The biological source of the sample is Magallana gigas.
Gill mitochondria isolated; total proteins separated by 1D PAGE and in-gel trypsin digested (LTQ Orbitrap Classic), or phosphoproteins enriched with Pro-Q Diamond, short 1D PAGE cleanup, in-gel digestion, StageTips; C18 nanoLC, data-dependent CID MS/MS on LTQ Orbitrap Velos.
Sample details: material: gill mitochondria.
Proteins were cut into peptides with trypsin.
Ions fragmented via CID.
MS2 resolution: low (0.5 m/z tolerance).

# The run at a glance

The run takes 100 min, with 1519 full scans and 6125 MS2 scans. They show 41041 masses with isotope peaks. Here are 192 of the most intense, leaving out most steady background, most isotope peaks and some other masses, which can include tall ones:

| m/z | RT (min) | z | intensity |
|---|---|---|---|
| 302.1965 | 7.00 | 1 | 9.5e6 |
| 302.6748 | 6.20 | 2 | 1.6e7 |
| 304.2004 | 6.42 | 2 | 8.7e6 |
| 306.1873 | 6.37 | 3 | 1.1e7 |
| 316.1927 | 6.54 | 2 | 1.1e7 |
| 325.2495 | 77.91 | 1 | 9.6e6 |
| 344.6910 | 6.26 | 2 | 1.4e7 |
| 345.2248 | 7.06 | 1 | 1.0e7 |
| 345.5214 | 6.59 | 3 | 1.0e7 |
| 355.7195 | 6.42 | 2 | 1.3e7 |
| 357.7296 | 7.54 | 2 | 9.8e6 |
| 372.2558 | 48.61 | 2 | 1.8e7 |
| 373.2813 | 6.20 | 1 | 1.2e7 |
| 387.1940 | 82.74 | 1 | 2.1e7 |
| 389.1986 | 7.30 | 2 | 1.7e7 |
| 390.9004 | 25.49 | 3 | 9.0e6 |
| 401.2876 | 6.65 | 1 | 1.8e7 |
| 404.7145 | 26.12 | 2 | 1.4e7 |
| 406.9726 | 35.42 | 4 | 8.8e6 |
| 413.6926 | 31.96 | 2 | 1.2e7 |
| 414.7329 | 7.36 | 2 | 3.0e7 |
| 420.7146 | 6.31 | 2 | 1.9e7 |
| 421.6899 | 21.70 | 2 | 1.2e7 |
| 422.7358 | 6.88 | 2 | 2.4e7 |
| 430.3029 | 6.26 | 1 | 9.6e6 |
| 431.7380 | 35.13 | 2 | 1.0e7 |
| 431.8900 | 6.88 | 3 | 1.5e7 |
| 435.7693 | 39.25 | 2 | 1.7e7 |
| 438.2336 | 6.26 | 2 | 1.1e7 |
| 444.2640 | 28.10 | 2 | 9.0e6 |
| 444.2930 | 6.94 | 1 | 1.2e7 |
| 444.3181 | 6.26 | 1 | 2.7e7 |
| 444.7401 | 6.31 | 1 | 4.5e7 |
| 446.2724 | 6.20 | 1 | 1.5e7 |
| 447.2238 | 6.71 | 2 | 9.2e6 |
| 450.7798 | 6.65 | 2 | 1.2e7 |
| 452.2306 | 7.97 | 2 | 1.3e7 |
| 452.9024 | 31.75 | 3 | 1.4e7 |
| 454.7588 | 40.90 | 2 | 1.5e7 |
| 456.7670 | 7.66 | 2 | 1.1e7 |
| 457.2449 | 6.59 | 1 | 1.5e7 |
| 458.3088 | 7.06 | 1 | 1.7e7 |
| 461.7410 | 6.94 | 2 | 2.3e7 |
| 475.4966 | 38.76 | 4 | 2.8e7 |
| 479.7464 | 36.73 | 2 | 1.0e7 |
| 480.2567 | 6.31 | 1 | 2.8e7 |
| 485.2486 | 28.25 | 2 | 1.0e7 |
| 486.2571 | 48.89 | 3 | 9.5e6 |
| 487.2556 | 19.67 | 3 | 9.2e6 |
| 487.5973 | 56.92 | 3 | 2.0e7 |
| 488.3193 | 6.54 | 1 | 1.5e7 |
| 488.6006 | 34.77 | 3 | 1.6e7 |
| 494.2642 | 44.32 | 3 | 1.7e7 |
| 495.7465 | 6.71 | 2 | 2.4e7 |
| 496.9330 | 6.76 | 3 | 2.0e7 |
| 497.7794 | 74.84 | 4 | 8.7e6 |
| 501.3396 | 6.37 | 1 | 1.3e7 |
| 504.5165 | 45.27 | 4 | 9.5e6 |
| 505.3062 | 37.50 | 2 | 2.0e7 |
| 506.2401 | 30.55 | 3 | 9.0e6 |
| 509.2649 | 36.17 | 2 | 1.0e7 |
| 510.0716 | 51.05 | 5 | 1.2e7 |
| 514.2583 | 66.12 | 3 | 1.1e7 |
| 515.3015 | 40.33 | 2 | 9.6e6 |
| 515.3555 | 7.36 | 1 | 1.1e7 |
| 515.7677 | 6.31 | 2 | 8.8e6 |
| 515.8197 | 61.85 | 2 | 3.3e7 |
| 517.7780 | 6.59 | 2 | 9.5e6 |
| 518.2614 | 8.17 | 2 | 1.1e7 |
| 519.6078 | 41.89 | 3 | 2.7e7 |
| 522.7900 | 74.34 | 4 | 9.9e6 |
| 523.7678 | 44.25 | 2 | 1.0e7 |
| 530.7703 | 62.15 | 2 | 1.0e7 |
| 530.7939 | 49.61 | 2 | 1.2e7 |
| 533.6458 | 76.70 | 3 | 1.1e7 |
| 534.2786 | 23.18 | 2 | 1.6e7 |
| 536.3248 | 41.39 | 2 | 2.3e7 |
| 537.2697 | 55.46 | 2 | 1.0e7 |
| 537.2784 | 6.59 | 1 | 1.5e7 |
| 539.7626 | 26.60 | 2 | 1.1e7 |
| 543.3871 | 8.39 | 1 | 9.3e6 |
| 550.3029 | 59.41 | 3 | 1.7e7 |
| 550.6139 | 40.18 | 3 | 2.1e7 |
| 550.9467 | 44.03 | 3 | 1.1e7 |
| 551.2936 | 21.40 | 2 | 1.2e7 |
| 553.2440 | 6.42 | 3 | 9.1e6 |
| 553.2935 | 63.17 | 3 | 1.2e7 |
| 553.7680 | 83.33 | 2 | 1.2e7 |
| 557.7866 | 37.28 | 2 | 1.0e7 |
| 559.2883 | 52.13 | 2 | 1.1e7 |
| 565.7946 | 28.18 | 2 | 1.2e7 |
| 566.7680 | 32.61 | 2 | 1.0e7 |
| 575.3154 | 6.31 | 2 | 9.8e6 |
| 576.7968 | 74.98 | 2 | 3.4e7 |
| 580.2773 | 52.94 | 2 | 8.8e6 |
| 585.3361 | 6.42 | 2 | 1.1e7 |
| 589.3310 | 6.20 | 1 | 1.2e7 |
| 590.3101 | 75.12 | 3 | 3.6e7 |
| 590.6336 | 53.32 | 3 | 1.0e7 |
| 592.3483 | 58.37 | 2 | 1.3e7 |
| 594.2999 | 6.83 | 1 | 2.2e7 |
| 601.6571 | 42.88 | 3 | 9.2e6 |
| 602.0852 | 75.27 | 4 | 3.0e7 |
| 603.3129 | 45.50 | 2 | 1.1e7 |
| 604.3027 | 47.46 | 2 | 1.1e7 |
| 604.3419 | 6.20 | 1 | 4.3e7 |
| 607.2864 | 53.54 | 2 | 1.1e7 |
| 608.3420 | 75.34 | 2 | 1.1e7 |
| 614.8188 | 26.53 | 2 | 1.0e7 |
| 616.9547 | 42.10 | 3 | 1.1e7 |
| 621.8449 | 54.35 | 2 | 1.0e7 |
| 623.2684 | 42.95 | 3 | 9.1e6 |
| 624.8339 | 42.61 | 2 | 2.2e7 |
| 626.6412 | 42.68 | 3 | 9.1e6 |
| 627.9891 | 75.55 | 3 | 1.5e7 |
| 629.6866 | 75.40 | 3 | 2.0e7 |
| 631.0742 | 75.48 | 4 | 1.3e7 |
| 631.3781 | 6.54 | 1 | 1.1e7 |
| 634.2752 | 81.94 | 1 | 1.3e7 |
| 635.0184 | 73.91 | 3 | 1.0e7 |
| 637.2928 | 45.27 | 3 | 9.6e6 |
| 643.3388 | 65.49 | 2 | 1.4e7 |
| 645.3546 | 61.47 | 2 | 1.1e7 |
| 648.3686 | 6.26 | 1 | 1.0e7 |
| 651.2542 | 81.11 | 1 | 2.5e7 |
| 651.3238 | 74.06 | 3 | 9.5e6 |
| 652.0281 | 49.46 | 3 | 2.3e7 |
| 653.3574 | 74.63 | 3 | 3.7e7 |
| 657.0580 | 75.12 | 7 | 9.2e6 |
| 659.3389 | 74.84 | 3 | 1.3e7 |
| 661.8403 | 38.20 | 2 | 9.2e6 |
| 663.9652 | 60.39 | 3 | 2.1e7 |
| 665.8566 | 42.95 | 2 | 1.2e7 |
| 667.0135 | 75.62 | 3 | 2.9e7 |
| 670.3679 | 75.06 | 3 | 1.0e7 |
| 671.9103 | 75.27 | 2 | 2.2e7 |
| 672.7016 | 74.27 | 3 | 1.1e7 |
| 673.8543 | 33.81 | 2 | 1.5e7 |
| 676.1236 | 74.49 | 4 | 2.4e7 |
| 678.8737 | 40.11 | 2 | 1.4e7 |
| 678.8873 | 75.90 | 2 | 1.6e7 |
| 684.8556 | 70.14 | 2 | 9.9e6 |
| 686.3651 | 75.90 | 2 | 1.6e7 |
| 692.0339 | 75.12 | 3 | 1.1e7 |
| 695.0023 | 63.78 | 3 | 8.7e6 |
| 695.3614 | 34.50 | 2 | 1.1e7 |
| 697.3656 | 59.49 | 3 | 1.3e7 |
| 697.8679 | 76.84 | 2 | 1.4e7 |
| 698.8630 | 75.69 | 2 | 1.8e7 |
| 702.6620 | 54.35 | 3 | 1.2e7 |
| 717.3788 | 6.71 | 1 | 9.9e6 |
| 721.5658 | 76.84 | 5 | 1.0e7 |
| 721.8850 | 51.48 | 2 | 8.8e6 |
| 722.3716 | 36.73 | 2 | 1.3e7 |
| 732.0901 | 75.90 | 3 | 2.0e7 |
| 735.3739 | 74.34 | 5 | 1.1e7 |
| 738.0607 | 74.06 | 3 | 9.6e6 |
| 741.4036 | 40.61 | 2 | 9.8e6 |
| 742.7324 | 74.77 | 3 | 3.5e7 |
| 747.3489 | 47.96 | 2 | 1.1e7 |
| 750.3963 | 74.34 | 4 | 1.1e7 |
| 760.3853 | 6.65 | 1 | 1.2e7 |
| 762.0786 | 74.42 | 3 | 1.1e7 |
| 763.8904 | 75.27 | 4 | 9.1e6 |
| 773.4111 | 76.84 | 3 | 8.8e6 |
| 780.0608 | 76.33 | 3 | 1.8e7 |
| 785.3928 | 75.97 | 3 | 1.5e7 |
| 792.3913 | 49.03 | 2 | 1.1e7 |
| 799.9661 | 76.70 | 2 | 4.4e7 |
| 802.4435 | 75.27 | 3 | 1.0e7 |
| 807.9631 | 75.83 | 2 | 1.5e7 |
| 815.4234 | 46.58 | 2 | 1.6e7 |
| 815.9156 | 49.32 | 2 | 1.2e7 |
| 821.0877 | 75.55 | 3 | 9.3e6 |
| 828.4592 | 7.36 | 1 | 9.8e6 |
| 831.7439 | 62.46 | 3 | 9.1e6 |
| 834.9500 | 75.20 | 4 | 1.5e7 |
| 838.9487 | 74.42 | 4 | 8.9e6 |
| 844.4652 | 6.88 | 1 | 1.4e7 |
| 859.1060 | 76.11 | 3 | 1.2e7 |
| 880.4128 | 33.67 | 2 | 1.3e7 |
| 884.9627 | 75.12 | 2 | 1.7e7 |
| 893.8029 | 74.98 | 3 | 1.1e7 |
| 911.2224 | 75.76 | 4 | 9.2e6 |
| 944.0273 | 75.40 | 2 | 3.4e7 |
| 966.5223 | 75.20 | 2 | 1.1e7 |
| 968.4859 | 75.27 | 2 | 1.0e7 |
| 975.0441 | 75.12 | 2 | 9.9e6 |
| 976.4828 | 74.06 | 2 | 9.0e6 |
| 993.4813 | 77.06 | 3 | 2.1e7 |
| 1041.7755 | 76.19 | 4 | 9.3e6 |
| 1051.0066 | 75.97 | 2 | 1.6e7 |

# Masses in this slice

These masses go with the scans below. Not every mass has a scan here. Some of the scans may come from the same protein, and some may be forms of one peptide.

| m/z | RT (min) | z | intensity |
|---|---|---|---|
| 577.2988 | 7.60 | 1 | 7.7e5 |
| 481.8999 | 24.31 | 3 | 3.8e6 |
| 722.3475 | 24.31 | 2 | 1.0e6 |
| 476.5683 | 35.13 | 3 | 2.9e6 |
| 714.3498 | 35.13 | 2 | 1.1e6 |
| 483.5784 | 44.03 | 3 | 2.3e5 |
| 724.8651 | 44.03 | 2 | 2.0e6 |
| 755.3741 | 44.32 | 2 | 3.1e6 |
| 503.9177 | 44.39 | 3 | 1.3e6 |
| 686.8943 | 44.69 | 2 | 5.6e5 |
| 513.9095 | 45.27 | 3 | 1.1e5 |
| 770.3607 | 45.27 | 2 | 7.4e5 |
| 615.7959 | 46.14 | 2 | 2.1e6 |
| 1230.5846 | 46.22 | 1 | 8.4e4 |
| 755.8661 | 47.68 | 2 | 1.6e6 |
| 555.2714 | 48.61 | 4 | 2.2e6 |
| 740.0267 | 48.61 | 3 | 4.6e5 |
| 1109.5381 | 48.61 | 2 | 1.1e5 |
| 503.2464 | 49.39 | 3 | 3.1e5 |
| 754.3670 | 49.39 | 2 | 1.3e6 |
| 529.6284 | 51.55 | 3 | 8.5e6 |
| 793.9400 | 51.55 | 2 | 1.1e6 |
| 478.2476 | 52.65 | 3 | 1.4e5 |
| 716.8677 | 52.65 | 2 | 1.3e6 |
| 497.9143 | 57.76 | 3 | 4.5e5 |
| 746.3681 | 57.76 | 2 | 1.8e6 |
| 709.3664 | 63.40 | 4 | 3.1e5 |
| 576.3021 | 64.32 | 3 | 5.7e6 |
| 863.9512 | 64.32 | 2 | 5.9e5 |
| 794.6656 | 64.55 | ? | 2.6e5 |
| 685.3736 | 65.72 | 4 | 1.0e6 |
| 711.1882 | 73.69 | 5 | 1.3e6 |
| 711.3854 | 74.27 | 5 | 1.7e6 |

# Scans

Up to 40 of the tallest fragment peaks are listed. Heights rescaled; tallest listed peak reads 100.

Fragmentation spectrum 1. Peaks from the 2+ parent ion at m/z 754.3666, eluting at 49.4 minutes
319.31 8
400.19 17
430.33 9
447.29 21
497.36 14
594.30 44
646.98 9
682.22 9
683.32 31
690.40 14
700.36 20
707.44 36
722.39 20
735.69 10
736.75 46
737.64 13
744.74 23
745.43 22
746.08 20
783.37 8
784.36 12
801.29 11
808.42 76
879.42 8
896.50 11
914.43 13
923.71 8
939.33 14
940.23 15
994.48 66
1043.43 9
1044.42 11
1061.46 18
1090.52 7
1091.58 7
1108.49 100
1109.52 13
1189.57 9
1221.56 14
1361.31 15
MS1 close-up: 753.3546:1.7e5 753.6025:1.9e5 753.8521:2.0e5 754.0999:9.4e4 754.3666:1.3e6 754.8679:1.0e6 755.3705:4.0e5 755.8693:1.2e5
Assignments:
y3	319.31
y4	447.29
y5	594.30
y6	707.44
y7	808.42
y8	994.48
y9	1108.49
y10	1221.56
y11²⁺	646.98
b5	400.19
b7	700.36
b8	801.29
b9	914.43
b10	1061.46
b11	1189.57
y9-H2O	1090.52
y9-NH3	1091.58
b6-NH3	497.36
b7-NH3	683.32
b8-H2O	783.37
b8-NH3	784.36
b9-H2O	896.50
b10-H2O	1043.43
b10-NH3	1044.42
y12²⁺ or y6-NH3	690.40
p-H2O²⁺	745.43
y9+i	1109.52
First choice: GASAINWTLM(ox)QGDK (very high)

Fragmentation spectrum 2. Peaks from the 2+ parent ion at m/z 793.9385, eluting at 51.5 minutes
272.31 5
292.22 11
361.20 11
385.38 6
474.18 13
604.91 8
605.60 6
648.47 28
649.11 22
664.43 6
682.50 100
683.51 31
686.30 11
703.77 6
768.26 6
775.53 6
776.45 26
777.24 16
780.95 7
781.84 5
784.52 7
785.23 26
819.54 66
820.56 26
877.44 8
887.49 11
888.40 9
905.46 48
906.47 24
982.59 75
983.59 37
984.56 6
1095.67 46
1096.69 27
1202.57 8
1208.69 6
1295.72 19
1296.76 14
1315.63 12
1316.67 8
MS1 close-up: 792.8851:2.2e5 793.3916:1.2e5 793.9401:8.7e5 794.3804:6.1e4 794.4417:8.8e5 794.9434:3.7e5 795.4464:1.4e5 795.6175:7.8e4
Assignments:
y2	272.31
y3	385.38
y6	682.50
y7	819.54
y8	982.59
y9	1095.67
y10	1208.69
y10²⁺	604.91
y11	1295.72
y11²⁺	648.47
b2	292.22
b7	905.46
b10	1202.57
b11	1315.63
y6-H2O	664.43
b3-H2O	361.20
b4-H2O	474.18
b7-H2O	887.49
p-H2O²⁺	785.23
y6+i	683.51
y7+i	820.56
b7+i	906.47
y8+i	983.59
y9+i	1096.69
y11+i	1296.76
b11+i	1316.67
First choice: YQSIIYHPSLLPR (very high)

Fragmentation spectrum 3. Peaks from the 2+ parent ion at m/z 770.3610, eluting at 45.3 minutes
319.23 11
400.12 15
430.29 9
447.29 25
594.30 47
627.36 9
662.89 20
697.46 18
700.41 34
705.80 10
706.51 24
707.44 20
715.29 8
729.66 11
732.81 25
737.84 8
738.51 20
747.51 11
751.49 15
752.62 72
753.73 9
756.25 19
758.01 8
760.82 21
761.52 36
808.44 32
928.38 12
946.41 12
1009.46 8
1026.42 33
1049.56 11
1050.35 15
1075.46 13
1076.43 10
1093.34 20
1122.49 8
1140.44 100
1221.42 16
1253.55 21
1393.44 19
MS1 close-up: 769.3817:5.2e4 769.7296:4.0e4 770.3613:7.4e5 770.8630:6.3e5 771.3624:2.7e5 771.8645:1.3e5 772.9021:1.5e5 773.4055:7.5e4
Compared with scan 1, this peptide measures about 31.99 Da heavier. The peaks in common include that scan's b5, y3, y4, y5 and y7. Shifted by that mass: that scan's b9 to 946.41, b10 to 1093.34, b11 to 1221.42, y8 to 1026.42, y9 to 1140.44.
Assignments:
y3	319.23
y4	447.29
y5	594.30
y7	808.44
y8	1026.42
y9	1140.44
y10	1253.55
y10²⁺	627.36
y11²⁺	662.89
y12²⁺	706.51
b5	400.12
b9	946.41
b10	1093.34
b11	1221.42
b13	1393.44
y4-NH3	430.29
y8-NH3	1009.46
y9-H2O	1122.49
b7-NH3	715.29
b9-H2O	928.38
b10-H2O	1075.46
p-H2O²⁺	761.52
First choice: GASAINW(diox)TLM(ox)QGDK (high)

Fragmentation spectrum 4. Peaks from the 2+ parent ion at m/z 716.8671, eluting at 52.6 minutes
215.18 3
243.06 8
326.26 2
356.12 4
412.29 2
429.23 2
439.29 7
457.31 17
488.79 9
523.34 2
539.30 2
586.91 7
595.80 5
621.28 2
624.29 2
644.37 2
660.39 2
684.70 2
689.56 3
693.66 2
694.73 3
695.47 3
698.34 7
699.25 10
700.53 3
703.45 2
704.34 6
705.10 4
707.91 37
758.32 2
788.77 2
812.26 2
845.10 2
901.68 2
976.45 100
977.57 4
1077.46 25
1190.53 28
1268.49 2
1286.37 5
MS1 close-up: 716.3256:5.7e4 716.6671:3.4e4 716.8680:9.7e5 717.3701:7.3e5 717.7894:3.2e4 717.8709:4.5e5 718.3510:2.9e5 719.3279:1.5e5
Assignments:
y5	621.28
y8	976.45
y8²⁺	488.79
y9	1077.46
y10	1190.53
y10²⁺	595.80
y11²⁺	660.39
b2	243.06
b3	356.12
b4	457.31
b7	812.26
y10-H2O²⁺	586.91
b4-H2O	439.29
b11-H2O	1268.49
a2	215.18
a4	429.23
p-H2O²⁺	707.91
y8+i	977.57
First choice: LELTPEEETMIK (very high)

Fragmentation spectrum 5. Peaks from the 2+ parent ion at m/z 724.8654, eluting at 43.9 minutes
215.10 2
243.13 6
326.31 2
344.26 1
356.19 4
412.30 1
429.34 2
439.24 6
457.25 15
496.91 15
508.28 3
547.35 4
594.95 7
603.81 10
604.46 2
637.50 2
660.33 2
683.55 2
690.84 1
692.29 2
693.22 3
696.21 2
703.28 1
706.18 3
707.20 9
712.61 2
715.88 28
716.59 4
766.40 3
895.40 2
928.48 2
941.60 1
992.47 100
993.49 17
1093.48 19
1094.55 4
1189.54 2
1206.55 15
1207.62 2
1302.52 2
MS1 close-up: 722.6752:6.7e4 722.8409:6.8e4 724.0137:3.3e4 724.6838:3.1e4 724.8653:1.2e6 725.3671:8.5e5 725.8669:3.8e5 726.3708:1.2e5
Relative to scan 4, this peptide measures about 16.00 Da heavier. Shared peaks include that scan's b3 and b4. Shifted by that mass, divided by the ion's charge: scan 4's y5 to 637.50, y8 to 992.47, y8²⁺ to 496.91, y9 to 1093.48, y10 to 1206.55.
Assignments:
y4	508.28
y5	637.50
y6	766.40
y8	992.47
y8²⁺	496.91
y9	1093.48
y9²⁺	547.35
y10	1206.55
y10²⁺	603.81
b3	356.19
b4	457.25
y10-H2O²⁺	594.95
b4-H2O	439.24
a2	215.10
a4	429.34
p-H2O²⁺	715.88
p-NH3²⁺	716.59
y8+i	993.49
y9+i	1094.55
y10+i	1207.62
First choice: LELTPEEETM(ox)IK (very high)

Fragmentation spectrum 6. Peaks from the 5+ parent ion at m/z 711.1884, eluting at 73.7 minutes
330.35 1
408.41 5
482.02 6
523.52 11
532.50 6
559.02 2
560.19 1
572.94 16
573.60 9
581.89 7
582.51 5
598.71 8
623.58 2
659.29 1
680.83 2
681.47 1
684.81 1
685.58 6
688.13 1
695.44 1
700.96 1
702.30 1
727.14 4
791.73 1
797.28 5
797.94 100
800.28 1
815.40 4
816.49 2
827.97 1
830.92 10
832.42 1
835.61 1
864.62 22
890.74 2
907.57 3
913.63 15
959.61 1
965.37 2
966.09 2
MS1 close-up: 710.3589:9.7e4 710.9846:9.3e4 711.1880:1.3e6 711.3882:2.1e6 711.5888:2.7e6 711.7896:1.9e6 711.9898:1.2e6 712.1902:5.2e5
Assignments:
y17²⁺	890.74
y23³⁺	797.94
y24³⁺	830.92
y26³⁺	913.63
b8²⁺	408.41
b9²⁺	482.02
b10²⁺	532.50
b11²⁺	581.89
b11-H2O²⁺	572.94
b10-H2O²⁺ or y15³⁺	523.52
First choice: DGHHIVGVFTVPDVNGKPDPLALAAAKDNIPVFK (high)

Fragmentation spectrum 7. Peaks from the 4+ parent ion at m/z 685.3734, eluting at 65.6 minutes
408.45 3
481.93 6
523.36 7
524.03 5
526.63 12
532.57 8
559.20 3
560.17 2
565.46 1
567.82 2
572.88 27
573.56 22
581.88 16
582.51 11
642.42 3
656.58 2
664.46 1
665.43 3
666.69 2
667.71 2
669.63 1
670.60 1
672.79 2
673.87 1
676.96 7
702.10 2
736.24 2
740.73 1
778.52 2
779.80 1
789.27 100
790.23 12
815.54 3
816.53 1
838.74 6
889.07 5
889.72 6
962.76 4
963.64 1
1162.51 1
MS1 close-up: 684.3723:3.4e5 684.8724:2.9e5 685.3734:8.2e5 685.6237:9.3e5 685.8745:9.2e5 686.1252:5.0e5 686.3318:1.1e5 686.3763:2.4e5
Relative to scan 6, this peptide measures about 813.44 Da lighter. Recurring here: that scan's b8²⁺, b9²⁺, b10²⁺ and b11²⁺.
Assignments:
y16²⁺	789.27
y17²⁺	838.74
y18²⁺	889.07
b8	815.54
b8²⁺	408.45
b9²⁺	481.93
b10²⁺	532.57
b11²⁺	581.88
b11-H2O²⁺	572.88
y16³⁺ or y6-H2O	526.63
b8+i	816.53
First choice: DGHHIVGVFTVPDVNGKPDPLALAAAK (low)

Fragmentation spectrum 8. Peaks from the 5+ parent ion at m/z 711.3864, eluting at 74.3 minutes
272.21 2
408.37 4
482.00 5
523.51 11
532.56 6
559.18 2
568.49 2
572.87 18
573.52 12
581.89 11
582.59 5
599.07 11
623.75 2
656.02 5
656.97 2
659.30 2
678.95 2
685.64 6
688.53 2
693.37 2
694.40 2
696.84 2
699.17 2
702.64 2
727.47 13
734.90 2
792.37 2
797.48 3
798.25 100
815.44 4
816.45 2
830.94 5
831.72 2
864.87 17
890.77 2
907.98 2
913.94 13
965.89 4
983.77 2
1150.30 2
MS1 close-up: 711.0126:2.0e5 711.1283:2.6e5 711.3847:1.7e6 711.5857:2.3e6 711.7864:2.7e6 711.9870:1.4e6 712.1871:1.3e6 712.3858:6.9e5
Assignments:
y17²⁺	890.77
y19³⁺	656.02
y23³⁺	798.25
y24³⁺	830.94
y25³⁺	864.87
y26³⁺	913.94
b8²⁺	408.37
b9²⁺	482.00
b10²⁺	532.56
b11²⁺	581.89
b8-H2O	797.48
b11-H2O²⁺	572.87
First choice: DGHHIVGVFTVPDVN(deam)GKPDPLALAAAKDNIPVFK (very low) or DGHHIVGVFTVPDVNGKPDPLALAAAKDN(deam)IPVFK (very low) or DGHHIVGVFTVPDVNGKPDPLALAAAKDNIPVFK selected as M+1 (very low)

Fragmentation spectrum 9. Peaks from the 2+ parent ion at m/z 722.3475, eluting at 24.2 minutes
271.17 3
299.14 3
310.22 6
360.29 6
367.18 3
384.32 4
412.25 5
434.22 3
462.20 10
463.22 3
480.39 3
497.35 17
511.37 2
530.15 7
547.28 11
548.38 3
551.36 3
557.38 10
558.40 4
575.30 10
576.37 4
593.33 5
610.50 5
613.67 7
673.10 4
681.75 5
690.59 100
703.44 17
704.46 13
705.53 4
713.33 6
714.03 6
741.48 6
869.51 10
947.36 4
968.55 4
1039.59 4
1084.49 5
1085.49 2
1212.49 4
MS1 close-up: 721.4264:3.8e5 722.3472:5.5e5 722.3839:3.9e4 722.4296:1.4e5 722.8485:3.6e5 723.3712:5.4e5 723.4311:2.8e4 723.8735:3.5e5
Assignments:
y3	360.29
y4	497.35
y5	610.50
y6	741.48
y7	869.51
y8	968.55
y9	1039.59
b6	575.30
b7	703.44
b9	947.36
b10	1084.49
b11	1212.49
y4-NH3	480.39
y5-NH3	593.33
b6-H2O	557.38
a6	547.28
b6-H2O+i	558.40
b6+i	576.37
b10+i	1085.49
First choice: AM(ox)GEAVQMIHQGR (very high)

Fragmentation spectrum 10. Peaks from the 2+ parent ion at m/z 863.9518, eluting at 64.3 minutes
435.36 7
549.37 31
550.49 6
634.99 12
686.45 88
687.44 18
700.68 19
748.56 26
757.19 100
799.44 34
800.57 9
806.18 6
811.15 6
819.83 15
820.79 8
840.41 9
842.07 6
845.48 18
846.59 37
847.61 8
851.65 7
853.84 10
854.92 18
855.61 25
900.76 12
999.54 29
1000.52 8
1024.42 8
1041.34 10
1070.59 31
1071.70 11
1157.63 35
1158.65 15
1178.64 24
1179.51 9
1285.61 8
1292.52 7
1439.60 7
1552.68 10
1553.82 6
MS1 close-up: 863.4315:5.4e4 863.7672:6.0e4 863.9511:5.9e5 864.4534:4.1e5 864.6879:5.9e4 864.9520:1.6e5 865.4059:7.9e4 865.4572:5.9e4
Assignments:
y3	435.36
y4	549.37
y5	686.45
y6	799.44
y8	999.54
y9	1070.59
y10	1157.63
y11	1285.61
y12²⁺	700.68
y13²⁺	757.19
b11	1178.64
b12	1292.52
b13	1439.60
b14	1552.68
b8-NH3	840.41
b10-NH3	1024.42
p-H2O²⁺	854.92
y4+i	550.49
y5+i	687.44
y6+i	800.57
y8+i	1000.52
y9+i	1071.70
y10+i	1158.65
b11+i	1179.51
b14+i	1553.82
First choice: VDLNQSAEAIHNFIR (very high)

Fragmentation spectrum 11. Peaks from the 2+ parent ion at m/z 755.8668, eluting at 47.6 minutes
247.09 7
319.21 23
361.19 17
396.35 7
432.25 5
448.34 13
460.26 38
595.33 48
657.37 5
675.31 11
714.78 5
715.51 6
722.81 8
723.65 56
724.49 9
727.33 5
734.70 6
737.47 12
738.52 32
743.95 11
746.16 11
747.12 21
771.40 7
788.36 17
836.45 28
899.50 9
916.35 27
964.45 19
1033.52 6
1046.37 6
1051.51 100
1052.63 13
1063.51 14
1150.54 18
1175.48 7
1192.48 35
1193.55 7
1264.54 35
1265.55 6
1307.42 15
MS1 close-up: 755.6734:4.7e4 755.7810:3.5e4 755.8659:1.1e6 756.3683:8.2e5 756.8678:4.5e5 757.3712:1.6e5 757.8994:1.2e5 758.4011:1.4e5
Assignments:
y3	319.21
y4	448.34
y5	595.33
y7	836.45
y8	964.45
y9	1051.51
y10	1150.54
y11	1264.54
b2	247.09
b3	361.19
b4	460.26
b6	675.31
b7	788.36
b8	916.35
b9	1063.51
b10	1192.48
y9-H2O	1033.52
b6-H2O	657.37
b7-NH3	771.40
b8-NH3	899.50
b9-NH3	1046.37
b10-NH3	1175.48
a4	432.25
p-H2O²⁺	747.12
y9+i	1052.63
b10+i	1193.55
y11+i	1265.55
First choice: M(ox)VNVSQLQFEN(deam)GK (high)

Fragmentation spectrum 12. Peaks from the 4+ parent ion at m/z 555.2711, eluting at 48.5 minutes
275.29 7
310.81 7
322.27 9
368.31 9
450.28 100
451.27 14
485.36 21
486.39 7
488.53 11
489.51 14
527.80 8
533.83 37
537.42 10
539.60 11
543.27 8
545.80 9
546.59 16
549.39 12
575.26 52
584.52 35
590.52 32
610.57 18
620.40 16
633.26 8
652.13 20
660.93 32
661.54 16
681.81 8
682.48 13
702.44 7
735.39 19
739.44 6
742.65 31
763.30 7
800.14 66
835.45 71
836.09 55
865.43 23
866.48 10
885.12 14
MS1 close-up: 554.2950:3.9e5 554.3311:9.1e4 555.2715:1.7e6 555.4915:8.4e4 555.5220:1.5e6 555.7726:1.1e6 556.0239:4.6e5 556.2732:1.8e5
Assignments:
y2	322.27
y3	450.28
y4	549.39
y4²⁺	275.29
y5	620.40
y5²⁺	310.81
y6	735.39
y6²⁺	368.31
y13³⁺	539.60
b8²⁺	488.53
b10²⁺	610.57
b11²⁺	660.93
b12²⁺	742.65
b13²⁺	800.14
b13³⁺	533.83
b14²⁺	835.45
b15²⁺	885.12
b15³⁺	590.52
b11-H2O²⁺	652.13
b9-H2O²⁺ or b13-H2O³⁺	527.80
b16³⁺ or y16-H2O³⁺	633.26
y3+i	451.27
First choice: FRGIEDKEPFTYDAVQM(ox)R (very high)

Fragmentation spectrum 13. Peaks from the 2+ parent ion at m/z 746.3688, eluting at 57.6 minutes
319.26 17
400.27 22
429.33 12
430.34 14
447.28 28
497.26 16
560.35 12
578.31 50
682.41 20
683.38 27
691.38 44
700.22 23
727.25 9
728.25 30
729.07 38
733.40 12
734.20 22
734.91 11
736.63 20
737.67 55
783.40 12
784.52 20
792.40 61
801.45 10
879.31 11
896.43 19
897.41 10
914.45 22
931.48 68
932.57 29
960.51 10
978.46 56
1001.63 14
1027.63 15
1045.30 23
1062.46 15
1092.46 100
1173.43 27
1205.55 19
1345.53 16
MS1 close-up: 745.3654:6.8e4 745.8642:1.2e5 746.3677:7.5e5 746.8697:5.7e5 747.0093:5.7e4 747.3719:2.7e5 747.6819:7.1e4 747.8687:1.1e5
Relative to scan 1, the neutral mass is about 16.00 Da lighter. Shared peaks include scan 1's b5, b7, b8, b9, y3 and y4. Shifted by that mass: that scan's b10 to 1045.30, b11 to 1173.43, y5 to 578.31, y6 to 691.38, y7 to 792.40.
Assignments:
y3	319.26
y4	447.28
y5	578.31
y6	691.38
y7	792.40
y8	978.46
y9	1092.46
y10	1205.55
b5	400.27
b7	700.22
b8	801.45
b9	914.45
b10	1045.30
b11	1173.43
b13	1345.53
y8-H2O	960.51
b6-NH3	497.26
b7-NH3	683.38
b8-H2O	783.40
b9-H2O	896.43
b10-H2O	1027.63
b7-H2O or y12²⁺	682.41
p-H2O²⁺	737.67
First choice: GASAINWTLMQGDK (very high)

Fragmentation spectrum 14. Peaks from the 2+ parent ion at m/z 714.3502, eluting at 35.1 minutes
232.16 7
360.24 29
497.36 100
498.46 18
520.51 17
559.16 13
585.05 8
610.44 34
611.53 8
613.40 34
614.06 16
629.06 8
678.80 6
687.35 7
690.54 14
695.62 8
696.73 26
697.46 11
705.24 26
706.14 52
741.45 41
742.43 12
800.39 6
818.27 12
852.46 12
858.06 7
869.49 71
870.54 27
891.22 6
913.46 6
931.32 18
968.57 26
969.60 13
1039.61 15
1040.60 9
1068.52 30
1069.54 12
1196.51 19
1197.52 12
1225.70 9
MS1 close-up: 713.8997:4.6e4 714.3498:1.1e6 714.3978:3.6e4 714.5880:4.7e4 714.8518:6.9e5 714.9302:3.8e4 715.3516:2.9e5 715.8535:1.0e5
Against scan 9, the neutral mass is about 15.99 Da lighter. Shared peaks include that scan's y3, y4, y5, y6, y7, y8 and y9. Shifted by that mass: scan 9's b6 to 559.16, b7 to 687.35, b10 to 1068.52, b11 to 1196.51.
Assignments:
y3	360.24
y4	497.36
y5	610.44
y6	741.45
y7	869.49
y8	968.57
y9	1039.61
y9²⁺	520.51
y10²⁺	585.05
y11	1225.70
y11²⁺	613.40
y12²⁺	678.80
b6	559.16
b7	687.35
b8	818.27
b10	1068.52
b11	1196.51
y7-NH3	852.46
b8-H2O	800.39
b9-H2O	913.46
p-H2O²⁺	705.24
y4+i	498.46
y5+i	611.53
y6+i	742.43
y7+i	870.54
y8+i	969.60
y9+i	1040.60
b10+i	1069.54
b11+i	1197.52
First choice: AMGEAVQMIHQGR (very high)

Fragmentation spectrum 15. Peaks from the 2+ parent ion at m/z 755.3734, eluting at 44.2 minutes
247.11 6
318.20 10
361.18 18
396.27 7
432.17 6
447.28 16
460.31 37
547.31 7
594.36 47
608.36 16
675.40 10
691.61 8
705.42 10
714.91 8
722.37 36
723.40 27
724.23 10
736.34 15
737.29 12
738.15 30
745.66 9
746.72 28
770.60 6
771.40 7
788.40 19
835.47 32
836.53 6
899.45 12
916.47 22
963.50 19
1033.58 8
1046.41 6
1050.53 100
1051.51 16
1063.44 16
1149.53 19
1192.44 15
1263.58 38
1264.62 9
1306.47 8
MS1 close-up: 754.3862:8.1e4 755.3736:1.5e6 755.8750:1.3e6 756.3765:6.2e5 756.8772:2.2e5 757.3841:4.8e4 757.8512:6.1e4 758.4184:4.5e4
Relative to scan 11, this peptide measures about 0.99 Da lighter. The peaks in common include that scan's b2, b3, b4, b6, b7, b8, b9 and b10.
Assignments:
y3	318.20
y4	447.28
y5	594.36
y6	722.37
y7	835.47
y8	963.50
y9	1050.53
y10	1149.53
y11	1263.58
b2	247.11
b3	361.18
b4	460.31
b5	547.31
b6	675.40
b7	788.40
b8	916.47
b9	1063.44
b10	1192.44
y6-NH3	705.42
y9-NH3	1033.58
b7-H2O	770.60
b7-NH3	771.40
b8-NH3	899.45
b9-NH3	1046.41
a4	432.17
p-H2O²⁺	746.72
y7+i	836.53
y9+i	1051.51
y11+i	1264.62
First choice: M(ox)VNVSQLQFENGK (very high)

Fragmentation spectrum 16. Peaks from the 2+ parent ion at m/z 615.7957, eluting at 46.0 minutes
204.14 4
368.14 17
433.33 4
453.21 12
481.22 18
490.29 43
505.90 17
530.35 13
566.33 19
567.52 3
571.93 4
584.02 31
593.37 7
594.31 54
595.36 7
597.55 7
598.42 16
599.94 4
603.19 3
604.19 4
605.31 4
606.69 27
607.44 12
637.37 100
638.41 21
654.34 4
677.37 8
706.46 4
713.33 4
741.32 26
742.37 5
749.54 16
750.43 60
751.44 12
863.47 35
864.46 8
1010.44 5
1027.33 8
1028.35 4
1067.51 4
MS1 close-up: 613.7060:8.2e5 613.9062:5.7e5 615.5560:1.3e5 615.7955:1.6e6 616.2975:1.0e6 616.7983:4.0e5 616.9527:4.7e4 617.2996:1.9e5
Assignments:
y2	204.14
y4	433.33
y5	490.29
y6	637.37
y7	750.43
y8	863.47
y9²⁺	505.90
b3	368.14
b4	481.22
b5	594.31
b6	741.32
b9	1027.33
a4	453.21
a5	566.33
a6	713.33
p-H2O²⁺	606.69
b5+i	595.36
y6+i	638.41
b6+i	742.37
y7+i	751.44
y8+i	864.46
b9+i	1028.35
First choice: YGM(ox)IIFGNDGK (very high)

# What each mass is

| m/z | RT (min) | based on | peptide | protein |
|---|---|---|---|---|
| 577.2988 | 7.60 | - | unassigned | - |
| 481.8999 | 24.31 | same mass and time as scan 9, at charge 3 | AM(ox)GEAVQMIHQGR | 10-formyltetrahydrofolate dehydrogenase (A0A8W8LWV5) |
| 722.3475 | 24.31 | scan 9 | AM(ox)GEAVQMIHQGR | 10-formyltetrahydrofolate dehydrogenase (A0A8W8LWV5) |
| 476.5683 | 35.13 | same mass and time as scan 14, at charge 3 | AMGEAVQMIHQGR | 10-formyltetrahydrofolate dehydrogenase (A0A8W8LWV5) |
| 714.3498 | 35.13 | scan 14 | AMGEAVQMIHQGR | 10-formyltetrahydrofolate dehydrogenase (A0A8W8LWV5) |
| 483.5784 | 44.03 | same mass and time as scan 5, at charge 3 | LELTPEEETM(ox)IK | 10-formyltetrahydrofolate dehydrogenase (A0A8W8LWV5) |
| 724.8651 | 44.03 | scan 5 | LELTPEEETM(ox)IK | 10-formyltetrahydrofolate dehydrogenase (A0A8W8LWV5) |
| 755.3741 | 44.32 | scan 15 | M(ox)VNVSQLQFENGK | 10-formyltetrahydrofolate dehydrogenase (A0A8W8LWV5) |
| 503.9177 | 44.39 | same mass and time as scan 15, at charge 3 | M(ox)VNVSQLQFENGK | 10-formyltetrahydrofolate dehydrogenase (A0A8W8LWV5) |
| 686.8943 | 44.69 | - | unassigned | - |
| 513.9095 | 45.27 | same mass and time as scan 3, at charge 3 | GASAINW(diox)TLM(ox)QGDK | 10-formyltetrahydrofolate dehydrogenase (A0A8W8LWV5) |
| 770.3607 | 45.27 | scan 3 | GASAINW(diox)TLM(ox)QGDK | 10-formyltetrahydrofolate dehydrogenase (A0A8W8LWV5) |
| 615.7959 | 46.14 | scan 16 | YGM(ox)IIFGNDGK | 10-formyltetrahydrofolate dehydrogenase (A0A8W8LWV5) |
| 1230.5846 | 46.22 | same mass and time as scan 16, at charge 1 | YGM(ox)IIFGNDGK | 10-formyltetrahydrofolate dehydrogenase (A0A8W8LWV5) |
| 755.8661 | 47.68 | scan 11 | M(ox)VNVSQLQFEN(deam)GK | 10-formyltetrahydrofolate dehydrogenase (A0A8W8LWV5) |
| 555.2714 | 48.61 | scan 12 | FRGIEDKEPFTYDAVQM(ox)R | 10-formyltetrahydrofolate dehydrogenase (A0A8W8LWV5) |
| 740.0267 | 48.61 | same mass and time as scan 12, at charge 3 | FRGIEDKEPFTYDAVQM(ox)R | 10-formyltetrahydrofolate dehydrogenase (A0A8W8LWV5) |
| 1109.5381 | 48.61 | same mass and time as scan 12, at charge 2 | FRGIEDKEPFTYDAVQM(ox)R | 10-formyltetrahydrofolate dehydrogenase (A0A8W8LWV5) |
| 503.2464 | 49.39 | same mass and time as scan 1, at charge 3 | GASAINWTLM(ox)QGDK | 10-formyltetrahydrofolate dehydrogenase (A0A8W8LWV5) |
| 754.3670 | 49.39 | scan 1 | GASAINWTLM(ox)QGDK | 10-formyltetrahydrofolate dehydrogenase (A0A8W8LWV5) |
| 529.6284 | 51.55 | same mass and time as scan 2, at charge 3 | YQSIIYHPSLLPR | 10-formyltetrahydrofolate dehydrogenase (A0A8W8LWV5) |
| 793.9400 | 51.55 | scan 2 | YQSIIYHPSLLPR | 10-formyltetrahydrofolate dehydrogenase (A0A8W8LWV5) |
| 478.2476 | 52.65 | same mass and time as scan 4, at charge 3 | LELTPEEETMIK | 10-formyltetrahydrofolate dehydrogenase (A0A8W8LWV5) |
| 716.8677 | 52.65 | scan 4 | LELTPEEETMIK | 10-formyltetrahydrofolate dehydrogenase (A0A8W8LWV5) |
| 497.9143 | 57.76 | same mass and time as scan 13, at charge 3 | GASAINWTLMQGDK | 10-formyltetrahydrofolate dehydrogenase (A0A8W8LWV5) |
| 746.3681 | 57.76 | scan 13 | GASAINWTLMQGDK | 10-formyltetrahydrofolate dehydrogenase (A0A8W8LWV5) |
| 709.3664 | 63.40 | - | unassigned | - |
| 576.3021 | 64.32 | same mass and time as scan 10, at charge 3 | VDLNQSAEAIHNFIR | 10-formyltetrahydrofolate dehydrogenase (A0A8W8LWV5) |
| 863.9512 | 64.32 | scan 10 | VDLNQSAEAIHNFIR | 10-formyltetrahydrofolate dehydrogenase (A0A8W8LWV5) |
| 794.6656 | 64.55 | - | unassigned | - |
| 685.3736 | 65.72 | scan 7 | DGHHIVGVFTVPDVNGKPDPLALAAAK (uncertain) | 10-formyltetrahydrofolate dehydrogenase (A0A8W8LWV5), if the peptide is right |
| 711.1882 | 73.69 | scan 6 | DGHHIVGVFTVPDVNGKPDPLALAAAKDNIPVFK | 10-formyltetrahydrofolate dehydrogenase (A0A8W8LWV5) |
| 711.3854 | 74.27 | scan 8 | DGHHIVGVFTVPDVN(deam)GKPDPLALAAAKDNIPVFK (only a guess) | 10-formyltetrahydrofolate dehydrogenase (A0A8W8LWV5), if the peptide is right |

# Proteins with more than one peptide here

- Scans 1, 2, 3, 4, 5, 6, 9, 10, 11, 12, 13, 14, 15 and 16: 9 peptides of 10-formyltetrahydrofolate dehydrogenase (A0A8W8LWV5, Magallana gigas). These scans cover residues 22-55, 100-112, 115-128, 175-187, 211-225, 274-297, 314-325 and 393-410 of its 904 residues. Scans 7 and 8 may belong here too.